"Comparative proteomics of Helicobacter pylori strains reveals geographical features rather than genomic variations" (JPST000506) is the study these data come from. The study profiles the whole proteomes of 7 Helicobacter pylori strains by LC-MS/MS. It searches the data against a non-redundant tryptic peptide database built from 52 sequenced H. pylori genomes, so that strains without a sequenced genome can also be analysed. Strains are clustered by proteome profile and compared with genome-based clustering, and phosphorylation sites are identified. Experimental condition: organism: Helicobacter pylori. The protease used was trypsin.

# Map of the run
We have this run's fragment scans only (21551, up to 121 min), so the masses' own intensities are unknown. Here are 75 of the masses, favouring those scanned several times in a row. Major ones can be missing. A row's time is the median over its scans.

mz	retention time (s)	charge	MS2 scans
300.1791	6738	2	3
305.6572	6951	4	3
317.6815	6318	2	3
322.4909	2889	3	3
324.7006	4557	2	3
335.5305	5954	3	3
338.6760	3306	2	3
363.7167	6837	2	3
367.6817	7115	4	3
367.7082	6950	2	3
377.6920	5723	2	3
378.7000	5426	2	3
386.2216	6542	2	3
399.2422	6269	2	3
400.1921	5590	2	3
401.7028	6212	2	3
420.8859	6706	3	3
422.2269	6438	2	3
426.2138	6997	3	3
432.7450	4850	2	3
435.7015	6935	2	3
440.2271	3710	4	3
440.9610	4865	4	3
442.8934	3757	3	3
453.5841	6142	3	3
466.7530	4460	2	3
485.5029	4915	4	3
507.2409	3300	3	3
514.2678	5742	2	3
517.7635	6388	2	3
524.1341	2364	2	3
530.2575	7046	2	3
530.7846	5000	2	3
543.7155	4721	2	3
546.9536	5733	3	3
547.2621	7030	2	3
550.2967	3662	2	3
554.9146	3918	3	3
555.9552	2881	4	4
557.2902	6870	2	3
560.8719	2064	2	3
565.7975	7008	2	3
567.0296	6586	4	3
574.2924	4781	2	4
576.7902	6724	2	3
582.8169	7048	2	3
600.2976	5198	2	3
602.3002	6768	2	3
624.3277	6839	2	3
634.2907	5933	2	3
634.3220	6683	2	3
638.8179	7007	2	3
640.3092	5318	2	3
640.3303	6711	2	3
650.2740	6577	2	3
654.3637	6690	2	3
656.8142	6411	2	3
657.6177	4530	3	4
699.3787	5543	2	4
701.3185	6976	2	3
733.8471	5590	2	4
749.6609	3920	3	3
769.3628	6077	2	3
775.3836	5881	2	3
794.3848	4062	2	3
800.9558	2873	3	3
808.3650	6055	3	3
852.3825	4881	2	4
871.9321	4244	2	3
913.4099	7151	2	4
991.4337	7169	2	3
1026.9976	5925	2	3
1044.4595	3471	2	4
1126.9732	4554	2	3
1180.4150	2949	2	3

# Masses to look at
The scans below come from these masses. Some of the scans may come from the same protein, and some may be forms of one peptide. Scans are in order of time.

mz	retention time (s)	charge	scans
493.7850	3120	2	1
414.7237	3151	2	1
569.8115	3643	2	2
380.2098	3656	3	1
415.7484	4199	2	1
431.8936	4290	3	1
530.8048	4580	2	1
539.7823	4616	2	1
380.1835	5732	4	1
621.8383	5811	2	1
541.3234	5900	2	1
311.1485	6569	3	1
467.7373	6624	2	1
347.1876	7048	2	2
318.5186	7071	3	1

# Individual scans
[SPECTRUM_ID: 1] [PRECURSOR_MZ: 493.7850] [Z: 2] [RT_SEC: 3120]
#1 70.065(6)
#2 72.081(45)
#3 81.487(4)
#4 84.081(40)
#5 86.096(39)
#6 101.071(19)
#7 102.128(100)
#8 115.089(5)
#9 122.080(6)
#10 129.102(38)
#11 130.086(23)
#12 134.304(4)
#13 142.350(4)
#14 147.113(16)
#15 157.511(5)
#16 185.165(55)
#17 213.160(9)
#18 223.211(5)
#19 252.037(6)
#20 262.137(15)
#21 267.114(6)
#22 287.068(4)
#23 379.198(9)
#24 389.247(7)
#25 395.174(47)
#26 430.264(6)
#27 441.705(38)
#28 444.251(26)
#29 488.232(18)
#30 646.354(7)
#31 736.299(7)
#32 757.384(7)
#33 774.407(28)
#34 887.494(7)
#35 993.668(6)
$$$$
Fragment matches:
147.113 y1
389.247 y3
646.354 y5
774.407 y6
887.494 y7
444.251 y7²⁺
213.160 b2
129.102 y1-H2O
130.086 y1-NH3
757.384 y6-NH3
379.198 y6-NH3²⁺
185.165 a2
72.081 V immonium
84.081 K-NH3 immonium
86.096 L/I immonium
101.071 Q immonium
Hits:
  VLQEQNKK - 90%
Protein: L-glutamate gamma-semialdehyde dehydrogenase (A0A6F8ESG6)

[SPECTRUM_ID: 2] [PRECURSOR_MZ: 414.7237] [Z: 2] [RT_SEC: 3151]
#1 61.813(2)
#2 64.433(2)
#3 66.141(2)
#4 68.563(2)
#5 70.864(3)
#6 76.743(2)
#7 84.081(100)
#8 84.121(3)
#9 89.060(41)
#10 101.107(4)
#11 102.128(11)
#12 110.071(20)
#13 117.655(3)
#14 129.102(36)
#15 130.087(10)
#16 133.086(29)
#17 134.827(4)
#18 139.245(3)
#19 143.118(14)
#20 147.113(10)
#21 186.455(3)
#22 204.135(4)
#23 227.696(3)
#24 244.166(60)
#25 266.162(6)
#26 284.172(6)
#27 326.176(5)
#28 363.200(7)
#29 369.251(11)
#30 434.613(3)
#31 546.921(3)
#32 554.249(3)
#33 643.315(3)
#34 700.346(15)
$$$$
Fragment matches:
147.113 y1
284.172 y2
643.315 y5
700.346 y6
129.102 y1-H2O
130.087 y1-NH3
266.162 y2-H2O
101.107 a1
84.081 K-NH3 immonium
110.071 H immonium
Hits:
  KGMEVHK - 75%
  another sequence or form - 25%
Protein: Septum site-determining protein MinD (minD, O25098), if the peptide is right

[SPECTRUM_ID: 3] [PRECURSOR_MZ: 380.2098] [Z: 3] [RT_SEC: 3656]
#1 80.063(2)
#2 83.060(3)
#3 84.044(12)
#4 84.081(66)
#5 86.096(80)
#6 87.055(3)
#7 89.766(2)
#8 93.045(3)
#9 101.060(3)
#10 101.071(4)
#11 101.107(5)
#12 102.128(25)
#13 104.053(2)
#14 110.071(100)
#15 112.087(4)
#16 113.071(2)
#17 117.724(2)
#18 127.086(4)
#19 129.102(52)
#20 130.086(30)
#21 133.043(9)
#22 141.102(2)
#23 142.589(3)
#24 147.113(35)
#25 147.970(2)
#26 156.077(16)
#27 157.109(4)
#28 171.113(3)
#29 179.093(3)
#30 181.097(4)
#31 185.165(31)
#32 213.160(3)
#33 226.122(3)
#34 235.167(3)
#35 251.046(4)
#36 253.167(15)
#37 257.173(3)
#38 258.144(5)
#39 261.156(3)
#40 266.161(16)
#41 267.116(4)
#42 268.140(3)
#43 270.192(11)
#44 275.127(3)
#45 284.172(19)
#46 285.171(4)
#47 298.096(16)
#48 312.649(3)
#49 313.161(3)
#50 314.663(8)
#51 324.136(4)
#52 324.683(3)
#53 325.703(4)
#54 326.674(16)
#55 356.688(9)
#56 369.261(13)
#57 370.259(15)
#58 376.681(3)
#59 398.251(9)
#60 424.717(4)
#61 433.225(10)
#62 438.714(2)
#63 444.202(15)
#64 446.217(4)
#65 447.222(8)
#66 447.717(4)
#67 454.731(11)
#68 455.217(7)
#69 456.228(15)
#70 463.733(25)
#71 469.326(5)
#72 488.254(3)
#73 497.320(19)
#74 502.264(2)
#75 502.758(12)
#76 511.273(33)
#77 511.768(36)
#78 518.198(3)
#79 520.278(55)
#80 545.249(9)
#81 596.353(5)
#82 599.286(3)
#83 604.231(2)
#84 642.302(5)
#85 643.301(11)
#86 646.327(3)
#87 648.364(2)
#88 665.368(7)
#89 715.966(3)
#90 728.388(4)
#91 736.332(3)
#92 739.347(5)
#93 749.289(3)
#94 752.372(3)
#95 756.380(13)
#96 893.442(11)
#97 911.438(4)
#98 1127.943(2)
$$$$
Fragment matches:
147.113 y1
284.172 y2
142.589 y2²⁺
444.202 y3
545.249 y4
642.302 y5
463.733 y7²⁺
520.278 y8²⁺
213.160 b2
369.261 b3
497.320 b4
129.102 y1-H2O
130.086 y1-NH3
266.161 y2-H2O
312.649 y5-H2O²⁺
376.681 y6-H2O²⁺
454.731 y7-H2O²⁺
455.217 y7-NH3²⁺
511.273 y8-H2O²⁺
511.768 y8-NH3²⁺
185.165 a2
469.326 a4
270.192 int(LR)
298.096 int(C[+57.0215]H)
398.251 int(LRQ)
84.044 Q-NH3 immonium
84.081 K-NH3 immonium
86.096 L/I immonium
101.071 Q immonium
101.107 K immonium
110.071 H immonium
112.087 R-NH3 immonium
133.043 C(cam) immonium
Hits:
  VLRQPTC[+57.0215]HK - 99%
Protein: a variant or close relative of L-glutamate gamma-semialdehyde dehydrogenase (A0A6F8ESG6)

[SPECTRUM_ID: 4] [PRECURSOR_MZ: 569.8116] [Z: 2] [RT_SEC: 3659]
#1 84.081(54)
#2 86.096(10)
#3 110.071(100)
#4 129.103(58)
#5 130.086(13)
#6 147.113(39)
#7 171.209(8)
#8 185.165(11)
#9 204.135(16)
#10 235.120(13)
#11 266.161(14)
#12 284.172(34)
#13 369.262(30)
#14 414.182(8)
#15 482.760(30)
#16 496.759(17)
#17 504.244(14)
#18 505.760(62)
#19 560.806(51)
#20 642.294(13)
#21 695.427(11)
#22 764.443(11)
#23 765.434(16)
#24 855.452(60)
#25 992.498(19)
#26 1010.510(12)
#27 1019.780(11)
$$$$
Same neutral mass as scan 3, in a different charge state and at about the same time. Shared peaks include scan 3's b3, y1 and y2.
Fragment matches:
147.113 y1
284.172 y2
369.262 b3
695.427 b6
855.452 b7
496.759 b8²⁺
129.103 y1-H2O
130.086 y1-NH3
266.161 y2-H2O
185.165 a2
560.806 prec-H2O²⁺
84.081 K-NH3 immonium
86.096 L/I immonium
110.071 H immonium
Hits:
  VLRQPTC[+57.0215]HK - 99%
Protein: a variant or close relative of L-glutamate gamma-semialdehyde dehydrogenase (A0A6F8ESG6)

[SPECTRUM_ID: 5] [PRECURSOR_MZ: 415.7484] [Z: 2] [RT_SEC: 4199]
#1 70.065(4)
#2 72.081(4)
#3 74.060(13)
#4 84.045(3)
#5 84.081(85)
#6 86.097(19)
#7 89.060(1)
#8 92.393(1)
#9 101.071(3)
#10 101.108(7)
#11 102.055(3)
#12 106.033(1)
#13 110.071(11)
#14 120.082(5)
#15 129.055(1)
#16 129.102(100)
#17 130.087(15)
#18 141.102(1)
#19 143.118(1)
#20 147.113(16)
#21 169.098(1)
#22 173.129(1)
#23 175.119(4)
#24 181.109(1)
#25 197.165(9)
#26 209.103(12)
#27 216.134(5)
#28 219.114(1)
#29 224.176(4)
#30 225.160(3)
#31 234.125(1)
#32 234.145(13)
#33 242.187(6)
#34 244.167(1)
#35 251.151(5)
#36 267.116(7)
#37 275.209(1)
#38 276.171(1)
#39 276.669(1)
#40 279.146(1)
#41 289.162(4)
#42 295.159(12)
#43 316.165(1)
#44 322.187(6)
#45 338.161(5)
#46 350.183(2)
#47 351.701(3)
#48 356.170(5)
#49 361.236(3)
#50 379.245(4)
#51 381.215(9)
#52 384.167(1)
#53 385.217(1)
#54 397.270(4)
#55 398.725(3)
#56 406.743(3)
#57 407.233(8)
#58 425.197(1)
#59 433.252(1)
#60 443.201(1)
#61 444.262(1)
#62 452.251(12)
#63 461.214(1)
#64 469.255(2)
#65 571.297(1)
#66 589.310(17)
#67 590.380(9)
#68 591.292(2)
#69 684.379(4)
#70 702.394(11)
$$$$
Fragment matches:
147.113 y1
234.145 y2
381.215 y3
452.251 y4
589.310 y5
295.159 y5²⁺
702.394 y6
351.701 y6²⁺
242.187 b2
379.245 b3
684.379 b6
129.102 y1-H2O
130.087 y1-NH3
216.134 y2-H2O
571.297 y5-H2O
224.176 b2-H2O
225.160 b2-NH3
361.236 b3-H2O
433.252 b4-NH3
101.108 a1
406.743 prec-H2O²⁺
407.233 prec-NH3²⁺
322.187 int(LHA)
356.170 int(HAF)
443.201 int(HAFS)
469.255 int(LHAF)
84.081 K-NH3 immonium
86.097 L/I immonium
110.071 H immonium
120.082 F immonium
Hits:
  KLHAFSK - 99%
Protein: L-glutamate gamma-semialdehyde dehydrogenase (A0A6F8ESG6)

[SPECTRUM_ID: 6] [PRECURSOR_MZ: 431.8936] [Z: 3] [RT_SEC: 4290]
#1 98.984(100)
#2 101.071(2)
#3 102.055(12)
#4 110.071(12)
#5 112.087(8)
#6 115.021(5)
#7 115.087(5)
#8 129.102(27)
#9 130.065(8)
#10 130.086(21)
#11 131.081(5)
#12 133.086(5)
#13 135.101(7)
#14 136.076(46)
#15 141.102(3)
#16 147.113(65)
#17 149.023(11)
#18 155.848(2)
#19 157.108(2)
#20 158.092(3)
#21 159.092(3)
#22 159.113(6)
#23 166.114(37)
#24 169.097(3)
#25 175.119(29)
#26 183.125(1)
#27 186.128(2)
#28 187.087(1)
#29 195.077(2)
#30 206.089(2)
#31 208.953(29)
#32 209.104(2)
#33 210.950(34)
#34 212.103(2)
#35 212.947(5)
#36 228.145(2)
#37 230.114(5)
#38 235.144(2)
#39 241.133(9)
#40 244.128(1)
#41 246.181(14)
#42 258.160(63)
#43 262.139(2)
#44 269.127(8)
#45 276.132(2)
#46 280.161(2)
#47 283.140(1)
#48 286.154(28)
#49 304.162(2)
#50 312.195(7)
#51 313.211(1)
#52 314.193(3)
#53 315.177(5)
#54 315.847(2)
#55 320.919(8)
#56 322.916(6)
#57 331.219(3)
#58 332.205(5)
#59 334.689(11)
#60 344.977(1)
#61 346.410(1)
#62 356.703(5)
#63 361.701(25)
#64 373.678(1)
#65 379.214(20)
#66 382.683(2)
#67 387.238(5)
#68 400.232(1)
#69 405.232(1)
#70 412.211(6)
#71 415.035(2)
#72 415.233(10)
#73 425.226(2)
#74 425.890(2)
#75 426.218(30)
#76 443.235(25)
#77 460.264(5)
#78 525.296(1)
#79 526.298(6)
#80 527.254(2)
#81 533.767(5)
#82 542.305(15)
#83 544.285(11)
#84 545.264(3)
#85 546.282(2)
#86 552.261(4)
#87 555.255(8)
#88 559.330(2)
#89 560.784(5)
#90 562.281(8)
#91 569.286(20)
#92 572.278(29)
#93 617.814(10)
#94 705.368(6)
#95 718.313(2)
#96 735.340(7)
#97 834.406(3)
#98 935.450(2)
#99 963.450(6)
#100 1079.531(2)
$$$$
Fragment matches:
175.119 y1
331.219 y2
166.114 y2²⁺
460.264 y3
559.330 y4
361.701 y5²⁺
426.218 y6²⁺
533.767 y8²⁺
569.286 y9²⁺
228.145 b2
315.177 b3
158.092 b3²⁺
443.235 b4
572.278 b5
735.340 b6
834.406 b7
963.450 b8
157.108 y1-H2O
313.211 y2-H2O
314.193 y2-NH3
542.305 y4-NH3
705.368 y5-NH3
425.226 b4-H2O
555.255 b5-NH3
718.313 b6-NH3
544.285 a5
935.450 a8
425.890 prec-H2O³⁺
101.071 Q immonium
102.055 E immonium
112.087 R-NH3 immonium
136.076 Y immonium
Hits:
  RASQEYVERR - 99%
Protein: Outer inflammatory protein OipA (BB432_02945, A0AAX0RIL0)

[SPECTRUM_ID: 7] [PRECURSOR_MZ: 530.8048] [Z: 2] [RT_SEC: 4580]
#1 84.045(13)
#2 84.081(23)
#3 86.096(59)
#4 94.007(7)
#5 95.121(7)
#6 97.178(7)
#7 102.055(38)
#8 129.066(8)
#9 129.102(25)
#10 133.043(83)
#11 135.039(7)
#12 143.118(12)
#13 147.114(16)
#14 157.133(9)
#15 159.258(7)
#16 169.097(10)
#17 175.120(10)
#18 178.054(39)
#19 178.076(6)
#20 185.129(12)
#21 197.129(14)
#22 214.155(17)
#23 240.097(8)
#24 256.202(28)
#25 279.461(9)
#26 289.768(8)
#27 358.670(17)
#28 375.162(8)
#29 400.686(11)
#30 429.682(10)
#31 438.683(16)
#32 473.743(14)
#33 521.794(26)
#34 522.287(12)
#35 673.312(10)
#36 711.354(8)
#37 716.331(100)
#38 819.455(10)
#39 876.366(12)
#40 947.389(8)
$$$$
Fragment matches: nothing assigned
Hits: no reliable match

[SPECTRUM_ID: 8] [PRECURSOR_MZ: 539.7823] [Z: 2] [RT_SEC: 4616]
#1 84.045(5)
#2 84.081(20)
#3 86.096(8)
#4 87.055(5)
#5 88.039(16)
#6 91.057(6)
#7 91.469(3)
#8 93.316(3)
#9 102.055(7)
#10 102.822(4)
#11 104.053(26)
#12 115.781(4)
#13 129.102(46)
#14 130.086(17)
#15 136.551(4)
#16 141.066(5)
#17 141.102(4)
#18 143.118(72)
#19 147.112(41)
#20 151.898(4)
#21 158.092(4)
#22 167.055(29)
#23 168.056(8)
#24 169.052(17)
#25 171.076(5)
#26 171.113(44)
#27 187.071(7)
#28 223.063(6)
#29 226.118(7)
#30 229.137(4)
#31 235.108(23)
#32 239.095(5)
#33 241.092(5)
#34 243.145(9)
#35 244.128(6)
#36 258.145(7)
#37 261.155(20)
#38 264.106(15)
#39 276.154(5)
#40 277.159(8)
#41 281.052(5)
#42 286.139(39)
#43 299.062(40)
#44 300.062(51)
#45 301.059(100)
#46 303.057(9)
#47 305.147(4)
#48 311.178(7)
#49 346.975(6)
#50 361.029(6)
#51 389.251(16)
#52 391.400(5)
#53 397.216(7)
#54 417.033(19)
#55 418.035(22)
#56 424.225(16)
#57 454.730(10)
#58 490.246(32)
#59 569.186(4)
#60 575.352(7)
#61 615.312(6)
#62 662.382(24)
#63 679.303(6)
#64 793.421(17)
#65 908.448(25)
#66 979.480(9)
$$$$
Fragment matches:
147.112 y1
389.251 y3
575.352 y5
662.382 y6
793.421 y7
397.216 y7²⁺
908.448 y8
454.730 y8²⁺
979.480 y9
490.246 y9²⁺
171.113 b2
286.139 b3
129.102 y1-H2O
130.086 y1-NH3
143.118 a2
258.145 a3
84.081 K-NH3 immonium
87.055 N immonium
88.039 D immonium
104.053 M immonium
Hits:
  VADMSSVNKK - 85%
  VADMSSVKNK - 15%
Protein: DUF3972 domain-containing protein (EGM89_06840, A0AB74KKQ4)

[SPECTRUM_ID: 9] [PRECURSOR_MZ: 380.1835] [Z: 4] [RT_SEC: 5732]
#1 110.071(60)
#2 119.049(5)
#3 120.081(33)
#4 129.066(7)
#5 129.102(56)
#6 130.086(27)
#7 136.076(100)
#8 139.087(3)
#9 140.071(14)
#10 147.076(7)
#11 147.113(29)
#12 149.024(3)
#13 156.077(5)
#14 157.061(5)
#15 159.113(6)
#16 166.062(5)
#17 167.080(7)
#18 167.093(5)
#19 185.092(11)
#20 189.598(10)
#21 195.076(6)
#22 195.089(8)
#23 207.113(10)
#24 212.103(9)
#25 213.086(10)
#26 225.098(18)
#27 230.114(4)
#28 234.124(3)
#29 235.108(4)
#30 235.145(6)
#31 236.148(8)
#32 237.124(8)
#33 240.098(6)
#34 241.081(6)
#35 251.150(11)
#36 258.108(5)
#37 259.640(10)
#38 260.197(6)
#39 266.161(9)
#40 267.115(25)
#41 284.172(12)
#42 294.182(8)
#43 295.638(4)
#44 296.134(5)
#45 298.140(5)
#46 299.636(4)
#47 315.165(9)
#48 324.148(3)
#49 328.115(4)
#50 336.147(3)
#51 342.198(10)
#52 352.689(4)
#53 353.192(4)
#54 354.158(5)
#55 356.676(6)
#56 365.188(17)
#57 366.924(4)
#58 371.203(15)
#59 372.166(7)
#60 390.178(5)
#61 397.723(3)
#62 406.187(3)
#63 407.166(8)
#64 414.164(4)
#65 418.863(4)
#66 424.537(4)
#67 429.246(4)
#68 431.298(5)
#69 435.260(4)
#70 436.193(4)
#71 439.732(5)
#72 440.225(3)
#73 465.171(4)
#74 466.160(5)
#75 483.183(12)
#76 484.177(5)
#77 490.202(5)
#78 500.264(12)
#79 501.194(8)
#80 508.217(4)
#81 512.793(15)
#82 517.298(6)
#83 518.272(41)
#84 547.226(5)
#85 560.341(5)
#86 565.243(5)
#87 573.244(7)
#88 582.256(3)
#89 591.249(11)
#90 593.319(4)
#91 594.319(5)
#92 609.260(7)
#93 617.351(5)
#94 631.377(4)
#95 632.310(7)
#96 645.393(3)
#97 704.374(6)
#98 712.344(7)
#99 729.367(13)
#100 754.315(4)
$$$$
Fragment matches:
147.113 y1
294.182 y2
518.272 y4
259.640 y4²⁺
632.310 y5
729.367 y6
365.188 y6²⁺
230.114 b2
129.102 y1-H2O
130.086 y1-NH3
500.264 y4-H2O
712.344 y6-NH3
356.676 y6-NH3²⁺
212.103 b2-H2O
213.086 b2-NH3
406.187 b4-H2O
407.166 b4-NH3
508.217 b5-NH3
609.260 b6-NH3
167.093 int(GH-CO)
195.089 int(GH)
207.113 int(SF-CO)
225.098 int(HS)
235.108 int(SF)
296.134 int(TGH)
354.158 int(HSF-H2O)
372.166 int(HSF)
436.193 int(PNHS)
110.071 H immonium
120.081 F immonium
136.076 Y immonium
Hits:
  QTGHTTYPNHSFK - 99%
Protein: a variant or close relative of L-glutamate gamma-semialdehyde dehydrogenase (A0A6F8ESG6)

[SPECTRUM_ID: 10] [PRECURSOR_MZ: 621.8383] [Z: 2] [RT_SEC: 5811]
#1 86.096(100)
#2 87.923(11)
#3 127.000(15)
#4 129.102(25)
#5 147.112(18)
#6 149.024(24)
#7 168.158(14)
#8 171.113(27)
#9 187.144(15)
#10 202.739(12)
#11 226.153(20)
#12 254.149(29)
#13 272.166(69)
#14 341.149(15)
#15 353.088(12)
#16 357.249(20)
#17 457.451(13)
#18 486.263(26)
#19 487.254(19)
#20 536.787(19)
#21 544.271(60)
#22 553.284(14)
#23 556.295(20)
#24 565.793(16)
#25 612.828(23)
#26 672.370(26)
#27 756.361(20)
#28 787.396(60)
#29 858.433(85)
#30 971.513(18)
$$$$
Fragment matches:
147.112 y1
544.271 y4
672.370 y5
787.396 y6
858.433 y7
971.513 y8
486.263 y8²⁺
536.787 y9²⁺
171.113 b2
272.166 b3
129.102 y1-H2O
556.295 y10-H2O²⁺
254.149 b3-H2O
612.828 prec-H2O²⁺
226.153 int(KP)
86.096 L/I immonium
Hits:
  IGTLADKPNE[+57.0215]K - 50%
  IGTLADK[+57.0215]PNEK - 25%
  another sequence or form - 25%
Protein: a variant or close relative of L-glutamate gamma-semialdehyde dehydrogenase (A0A6F8ESG6), if the peptide is right

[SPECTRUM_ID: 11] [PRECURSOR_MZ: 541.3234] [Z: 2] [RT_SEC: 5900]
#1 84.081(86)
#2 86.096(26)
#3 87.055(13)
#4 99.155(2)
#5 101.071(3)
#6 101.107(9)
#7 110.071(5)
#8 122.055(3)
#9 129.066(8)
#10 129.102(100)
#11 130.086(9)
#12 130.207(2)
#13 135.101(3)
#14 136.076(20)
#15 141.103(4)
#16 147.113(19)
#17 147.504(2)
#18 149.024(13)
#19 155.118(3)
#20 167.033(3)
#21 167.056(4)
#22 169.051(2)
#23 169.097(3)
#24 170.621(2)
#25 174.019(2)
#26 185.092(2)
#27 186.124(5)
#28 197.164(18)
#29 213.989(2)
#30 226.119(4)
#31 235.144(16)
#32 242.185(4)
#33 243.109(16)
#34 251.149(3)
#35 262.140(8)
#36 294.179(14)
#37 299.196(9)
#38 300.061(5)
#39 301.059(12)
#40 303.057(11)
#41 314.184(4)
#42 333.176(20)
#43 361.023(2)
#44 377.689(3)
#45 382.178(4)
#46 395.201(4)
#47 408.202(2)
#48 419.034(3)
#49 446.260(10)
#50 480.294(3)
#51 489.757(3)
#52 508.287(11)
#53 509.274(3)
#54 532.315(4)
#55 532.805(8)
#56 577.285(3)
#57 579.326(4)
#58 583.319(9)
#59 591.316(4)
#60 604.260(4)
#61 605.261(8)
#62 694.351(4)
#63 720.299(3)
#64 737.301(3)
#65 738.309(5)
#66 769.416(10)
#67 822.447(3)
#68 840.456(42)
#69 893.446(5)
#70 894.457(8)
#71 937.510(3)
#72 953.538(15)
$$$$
Fragment matches:
147.113 y1
262.140 y2
333.176 y3
446.260 y4
583.319 y5
769.416 y7
840.456 y8
953.538 y9
242.185 b2
129.102 y1-H2O
130.086 y1-NH3
822.447 y8-H2O
101.107 a1
532.315 prec-H2O²⁺
532.805 prec-NH3²⁺
395.201 int(ASVH)
84.081 K-NH3 immonium
86.096 L/I immonium
110.071 H immonium
Hits:
  KIASVHLADK - 99%
Protein: L-glutamate gamma-semialdehyde dehydrogenase (A0A6F8ESG6)

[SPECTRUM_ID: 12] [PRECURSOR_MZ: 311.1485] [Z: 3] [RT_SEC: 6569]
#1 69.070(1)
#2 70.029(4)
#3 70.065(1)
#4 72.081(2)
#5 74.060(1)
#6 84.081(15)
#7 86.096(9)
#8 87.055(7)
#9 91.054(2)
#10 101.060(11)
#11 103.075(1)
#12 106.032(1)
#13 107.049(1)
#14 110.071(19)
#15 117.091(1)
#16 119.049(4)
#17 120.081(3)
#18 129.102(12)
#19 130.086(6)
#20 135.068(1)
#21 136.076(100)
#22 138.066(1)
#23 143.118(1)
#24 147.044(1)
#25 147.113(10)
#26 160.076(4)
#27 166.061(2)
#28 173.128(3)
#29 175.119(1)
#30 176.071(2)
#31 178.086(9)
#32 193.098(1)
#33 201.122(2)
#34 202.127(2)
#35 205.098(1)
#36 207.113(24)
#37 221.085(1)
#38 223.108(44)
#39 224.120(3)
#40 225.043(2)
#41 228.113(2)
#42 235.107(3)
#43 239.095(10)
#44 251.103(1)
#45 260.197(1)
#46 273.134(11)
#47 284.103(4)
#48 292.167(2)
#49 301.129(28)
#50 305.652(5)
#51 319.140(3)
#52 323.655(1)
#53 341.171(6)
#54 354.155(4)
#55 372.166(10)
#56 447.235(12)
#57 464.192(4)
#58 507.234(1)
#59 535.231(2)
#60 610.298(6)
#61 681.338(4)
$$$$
Fragment matches:
147.113 y1
74.060 y1²⁺
447.235 y3
224.120 y3²⁺
610.298 y4
305.652 y4²⁺
681.338 y5
341.171 y5²⁺
251.103 b2
129.102 y1-H2O
130.086 y1-NH3
292.167 y2-H2O
223.108 a2
207.113 int(YA-CO)
235.107 int(YA)
273.134 int(YH-CO)
301.129 int(YH)
372.166 int(AYH)
464.192 int(YHY)
535.231 int(YAYH)
84.081 K-NH3 immonium
110.071 H immonium
136.076 Y immonium
Hits:
  SYAYHYK - 85%
  another sequence or form - 15%
Protein: L-glutamate gamma-semialdehyde dehydrogenase (A0A6F8ESG6)

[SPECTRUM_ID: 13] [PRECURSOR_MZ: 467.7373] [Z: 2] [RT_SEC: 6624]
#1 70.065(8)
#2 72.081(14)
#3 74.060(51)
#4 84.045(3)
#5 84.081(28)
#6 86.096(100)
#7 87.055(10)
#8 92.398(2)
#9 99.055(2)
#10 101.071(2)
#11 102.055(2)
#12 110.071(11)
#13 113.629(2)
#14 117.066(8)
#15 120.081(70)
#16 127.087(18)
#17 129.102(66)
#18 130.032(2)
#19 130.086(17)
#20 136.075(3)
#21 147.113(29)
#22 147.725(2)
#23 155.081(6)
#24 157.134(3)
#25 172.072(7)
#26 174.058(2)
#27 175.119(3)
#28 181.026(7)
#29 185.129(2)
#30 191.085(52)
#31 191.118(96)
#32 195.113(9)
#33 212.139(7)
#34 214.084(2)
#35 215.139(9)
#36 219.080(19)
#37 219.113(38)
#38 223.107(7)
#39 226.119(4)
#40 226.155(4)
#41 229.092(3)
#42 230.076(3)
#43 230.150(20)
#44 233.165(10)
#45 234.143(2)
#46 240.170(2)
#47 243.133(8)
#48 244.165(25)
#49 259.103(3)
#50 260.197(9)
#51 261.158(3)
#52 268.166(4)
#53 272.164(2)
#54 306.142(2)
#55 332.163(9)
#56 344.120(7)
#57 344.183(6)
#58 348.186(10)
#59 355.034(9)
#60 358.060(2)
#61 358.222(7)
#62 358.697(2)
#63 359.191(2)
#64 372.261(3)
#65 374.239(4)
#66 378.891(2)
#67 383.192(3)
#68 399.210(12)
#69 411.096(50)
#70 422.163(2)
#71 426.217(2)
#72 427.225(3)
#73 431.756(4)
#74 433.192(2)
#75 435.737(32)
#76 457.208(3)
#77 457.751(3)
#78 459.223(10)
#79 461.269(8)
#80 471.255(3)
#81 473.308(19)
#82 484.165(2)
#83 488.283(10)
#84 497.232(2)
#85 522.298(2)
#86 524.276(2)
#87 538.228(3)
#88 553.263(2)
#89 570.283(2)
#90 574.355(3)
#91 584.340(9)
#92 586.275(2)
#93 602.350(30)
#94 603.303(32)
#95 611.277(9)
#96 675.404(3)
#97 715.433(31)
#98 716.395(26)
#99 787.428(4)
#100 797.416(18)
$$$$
Fragment matches:
147.113 y1
260.197 y2
374.239 y3
488.283 y4
603.303 y5
716.395 y6
358.697 y6²⁺
787.428 y7
219.080 b2
332.163 b3
129.102 y1-H2O
130.086 y1-NH3
471.255 y4-NH3
586.275 y5-NH3
155.081 b2-CH4SO
268.166 b3-CH4SO
383.192 b4-CH4SO
497.232 b5-CH4SO
611.277 b6-CH4SO
191.085 a2
435.737 prec-CH4SO²⁺
459.223 prec-NH3²⁺
344.120 int(DNN)
84.081 K-NH3 immonium
86.096 L/I immonium
87.055 N immonium
Hits:
  M[+15.9949]ALDNNLK - 99%
Protein: 5'-nucleotidase, lipoprotein e(P4) family (EC547_04530, A0AB37V017)
Likely also present: AFLETKPK, charge 2, m/z 467.27; its peaks: b2 219.113, y2 244.165, y3 372.261, y4 473.308, y5 602.350, y6 715.433

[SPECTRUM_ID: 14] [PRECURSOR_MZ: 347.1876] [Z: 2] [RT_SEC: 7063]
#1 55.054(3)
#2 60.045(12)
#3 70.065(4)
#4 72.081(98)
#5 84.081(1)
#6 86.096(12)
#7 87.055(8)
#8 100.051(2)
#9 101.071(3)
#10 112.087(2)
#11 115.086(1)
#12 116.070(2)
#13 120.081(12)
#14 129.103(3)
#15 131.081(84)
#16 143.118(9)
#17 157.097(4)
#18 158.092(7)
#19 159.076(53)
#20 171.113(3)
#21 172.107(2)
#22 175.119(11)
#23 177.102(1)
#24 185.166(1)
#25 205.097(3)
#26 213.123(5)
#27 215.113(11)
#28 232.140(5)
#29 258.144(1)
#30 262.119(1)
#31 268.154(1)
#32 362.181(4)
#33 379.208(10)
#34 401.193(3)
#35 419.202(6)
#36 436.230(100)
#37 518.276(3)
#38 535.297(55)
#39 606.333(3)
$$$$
Fragment matches:
175.119 y1
232.140 y2
379.208 y3
436.230 y4
535.297 y5
268.154 y5²⁺
606.333 y6
159.076 b2
258.144 b3
158.092 y1-NH3
215.113 y2-NH3
362.181 y3-NH3
419.202 y4-NH3
518.276 y5-NH3
60.045 a1
131.081 a2
129.103 int(VG-CO)
143.118 int(AV-CO)
157.097 int(VG)
171.113 int(AV)
177.102 int(GF-CO)
205.097 int(GF)
262.119 int(GFG)
72.081 V immonium
112.087 R-NH3 immonium
120.081 F immonium
Hits:
  SAVGFGR - 99%
Protein: L-glutamate gamma-semialdehyde dehydrogenase (A0A6F8ESG6)

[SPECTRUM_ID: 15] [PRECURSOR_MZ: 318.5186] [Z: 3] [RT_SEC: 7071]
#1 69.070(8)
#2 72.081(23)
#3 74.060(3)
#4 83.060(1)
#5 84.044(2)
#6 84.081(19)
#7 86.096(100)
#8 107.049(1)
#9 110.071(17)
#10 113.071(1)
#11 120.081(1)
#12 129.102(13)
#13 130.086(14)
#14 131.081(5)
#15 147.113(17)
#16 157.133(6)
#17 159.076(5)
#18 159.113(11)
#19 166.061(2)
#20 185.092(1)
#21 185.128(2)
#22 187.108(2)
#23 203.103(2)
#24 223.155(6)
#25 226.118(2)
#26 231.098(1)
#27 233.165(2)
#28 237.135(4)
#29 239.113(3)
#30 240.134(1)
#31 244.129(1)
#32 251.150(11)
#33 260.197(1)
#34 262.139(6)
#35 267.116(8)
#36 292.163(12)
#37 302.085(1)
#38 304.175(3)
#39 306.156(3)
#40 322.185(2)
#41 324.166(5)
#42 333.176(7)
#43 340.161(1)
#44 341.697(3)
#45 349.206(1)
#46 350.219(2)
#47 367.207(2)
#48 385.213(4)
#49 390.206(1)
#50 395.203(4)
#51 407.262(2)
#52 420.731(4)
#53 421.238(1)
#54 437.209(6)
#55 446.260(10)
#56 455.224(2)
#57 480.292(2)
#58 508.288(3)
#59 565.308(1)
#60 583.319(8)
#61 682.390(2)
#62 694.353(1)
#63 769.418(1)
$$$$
Relative to scan 11, the neutral mass is about 128.10 Da lighter. Recurring here: that scan's y1, y2, y3, y4, y5 and y7.
Fragment matches:
147.113 y1
74.060 y1²⁺
262.139 y2
333.176 y3
446.260 y4
583.319 y5
292.163 y5²⁺
682.390 y6
341.697 y6²⁺
769.418 y7
385.213 y7²⁺
420.731 y8²⁺
185.128 b2
508.288 b5
129.102 y1-H2O
130.086 y1-NH3
244.129 y2-H2O
565.308 y5-H2O
157.133 a2
480.292 a5
131.081 int(AS-CO)
159.076 int(AS)
159.113 int(SV-CO)
187.108 int(SV)
223.155 int(HL-CO)
237.135 int(VH)
251.150 int(HL)
306.156 int(SVH-H2O)
322.185 int(HLA)
324.166 int(SVH)
350.219 int(VHL)
395.203 int(ASVH)
72.081 V immonium
84.081 K-NH3 immonium
86.096 L/I immonium
110.071 H immonium
Hits:
  IASVHLADK - 99%
Protein: L-glutamate gamma-semialdehyde dehydrogenase (A0A6F8ESG6)

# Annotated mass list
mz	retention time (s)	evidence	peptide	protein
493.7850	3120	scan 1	VLQEQNKK	L-glutamate gamma-semialdehyde dehydrogenase (A0A6F8ESG6)
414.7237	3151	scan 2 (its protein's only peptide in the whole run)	KGMEVHK (uncertain)	minD, if the peptide is right (rests on one peptide)
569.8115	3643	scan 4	VLRQPTC[+57.0215]HK	a variant or close relative of L-glutamate gamma-semialdehyde dehydrogenase (A0A6F8ESG6)
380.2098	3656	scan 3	VLRQPTC[+57.0215]HK	a variant or close relative of L-glutamate gamma-semialdehyde dehydrogenase (A0A6F8ESG6)
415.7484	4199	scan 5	KLHAFSK	L-glutamate gamma-semialdehyde dehydrogenase (A0A6F8ESG6)
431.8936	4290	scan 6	RASQEYVERR	Outer inflammatory protein OipA (A0AAX0RIL0)
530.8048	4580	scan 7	no label	-
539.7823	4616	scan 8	VADMSSVNKK	DUF3972 domain-containing protein (A0AB74KKQ4)
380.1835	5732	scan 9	QTGHTTYPNHSFK	a variant or close relative of L-glutamate gamma-semialdehyde dehydrogenase (A0A6F8ESG6)
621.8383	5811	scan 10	IGTLADKPNE[+57.0215]K (only a guess)	a variant or close relative of L-glutamate gamma-semialdehyde dehydrogenase (A0A6F8ESG6), if the peptide is right
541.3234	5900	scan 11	KIASVHLADK	L-glutamate gamma-semialdehyde dehydrogenase (A0A6F8ESG6)
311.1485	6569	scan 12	SYAYHYK	L-glutamate gamma-semialdehyde dehydrogenase (A0A6F8ESG6)
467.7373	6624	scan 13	M[+15.9949]ALDNNLK	5'-nucleotidase, lipoprotein e(P4) family (A0AB37V017)
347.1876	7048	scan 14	SAVGFGR	L-glutamate gamma-semialdehyde dehydrogenase (A0A6F8ESG6)
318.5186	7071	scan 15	IASVHLADK	L-glutamate gamma-semialdehyde dehydrogenase (A0A6F8ESG6)

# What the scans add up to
- Scans 1, 3, 4, 5, 9, 11, 12, 14 and 15: 8 peptides of L-glutamate gamma-semialdehyde dehydrogenase (A0A6F8ESG6) or of its close relatives. Scan 10 may belong here too.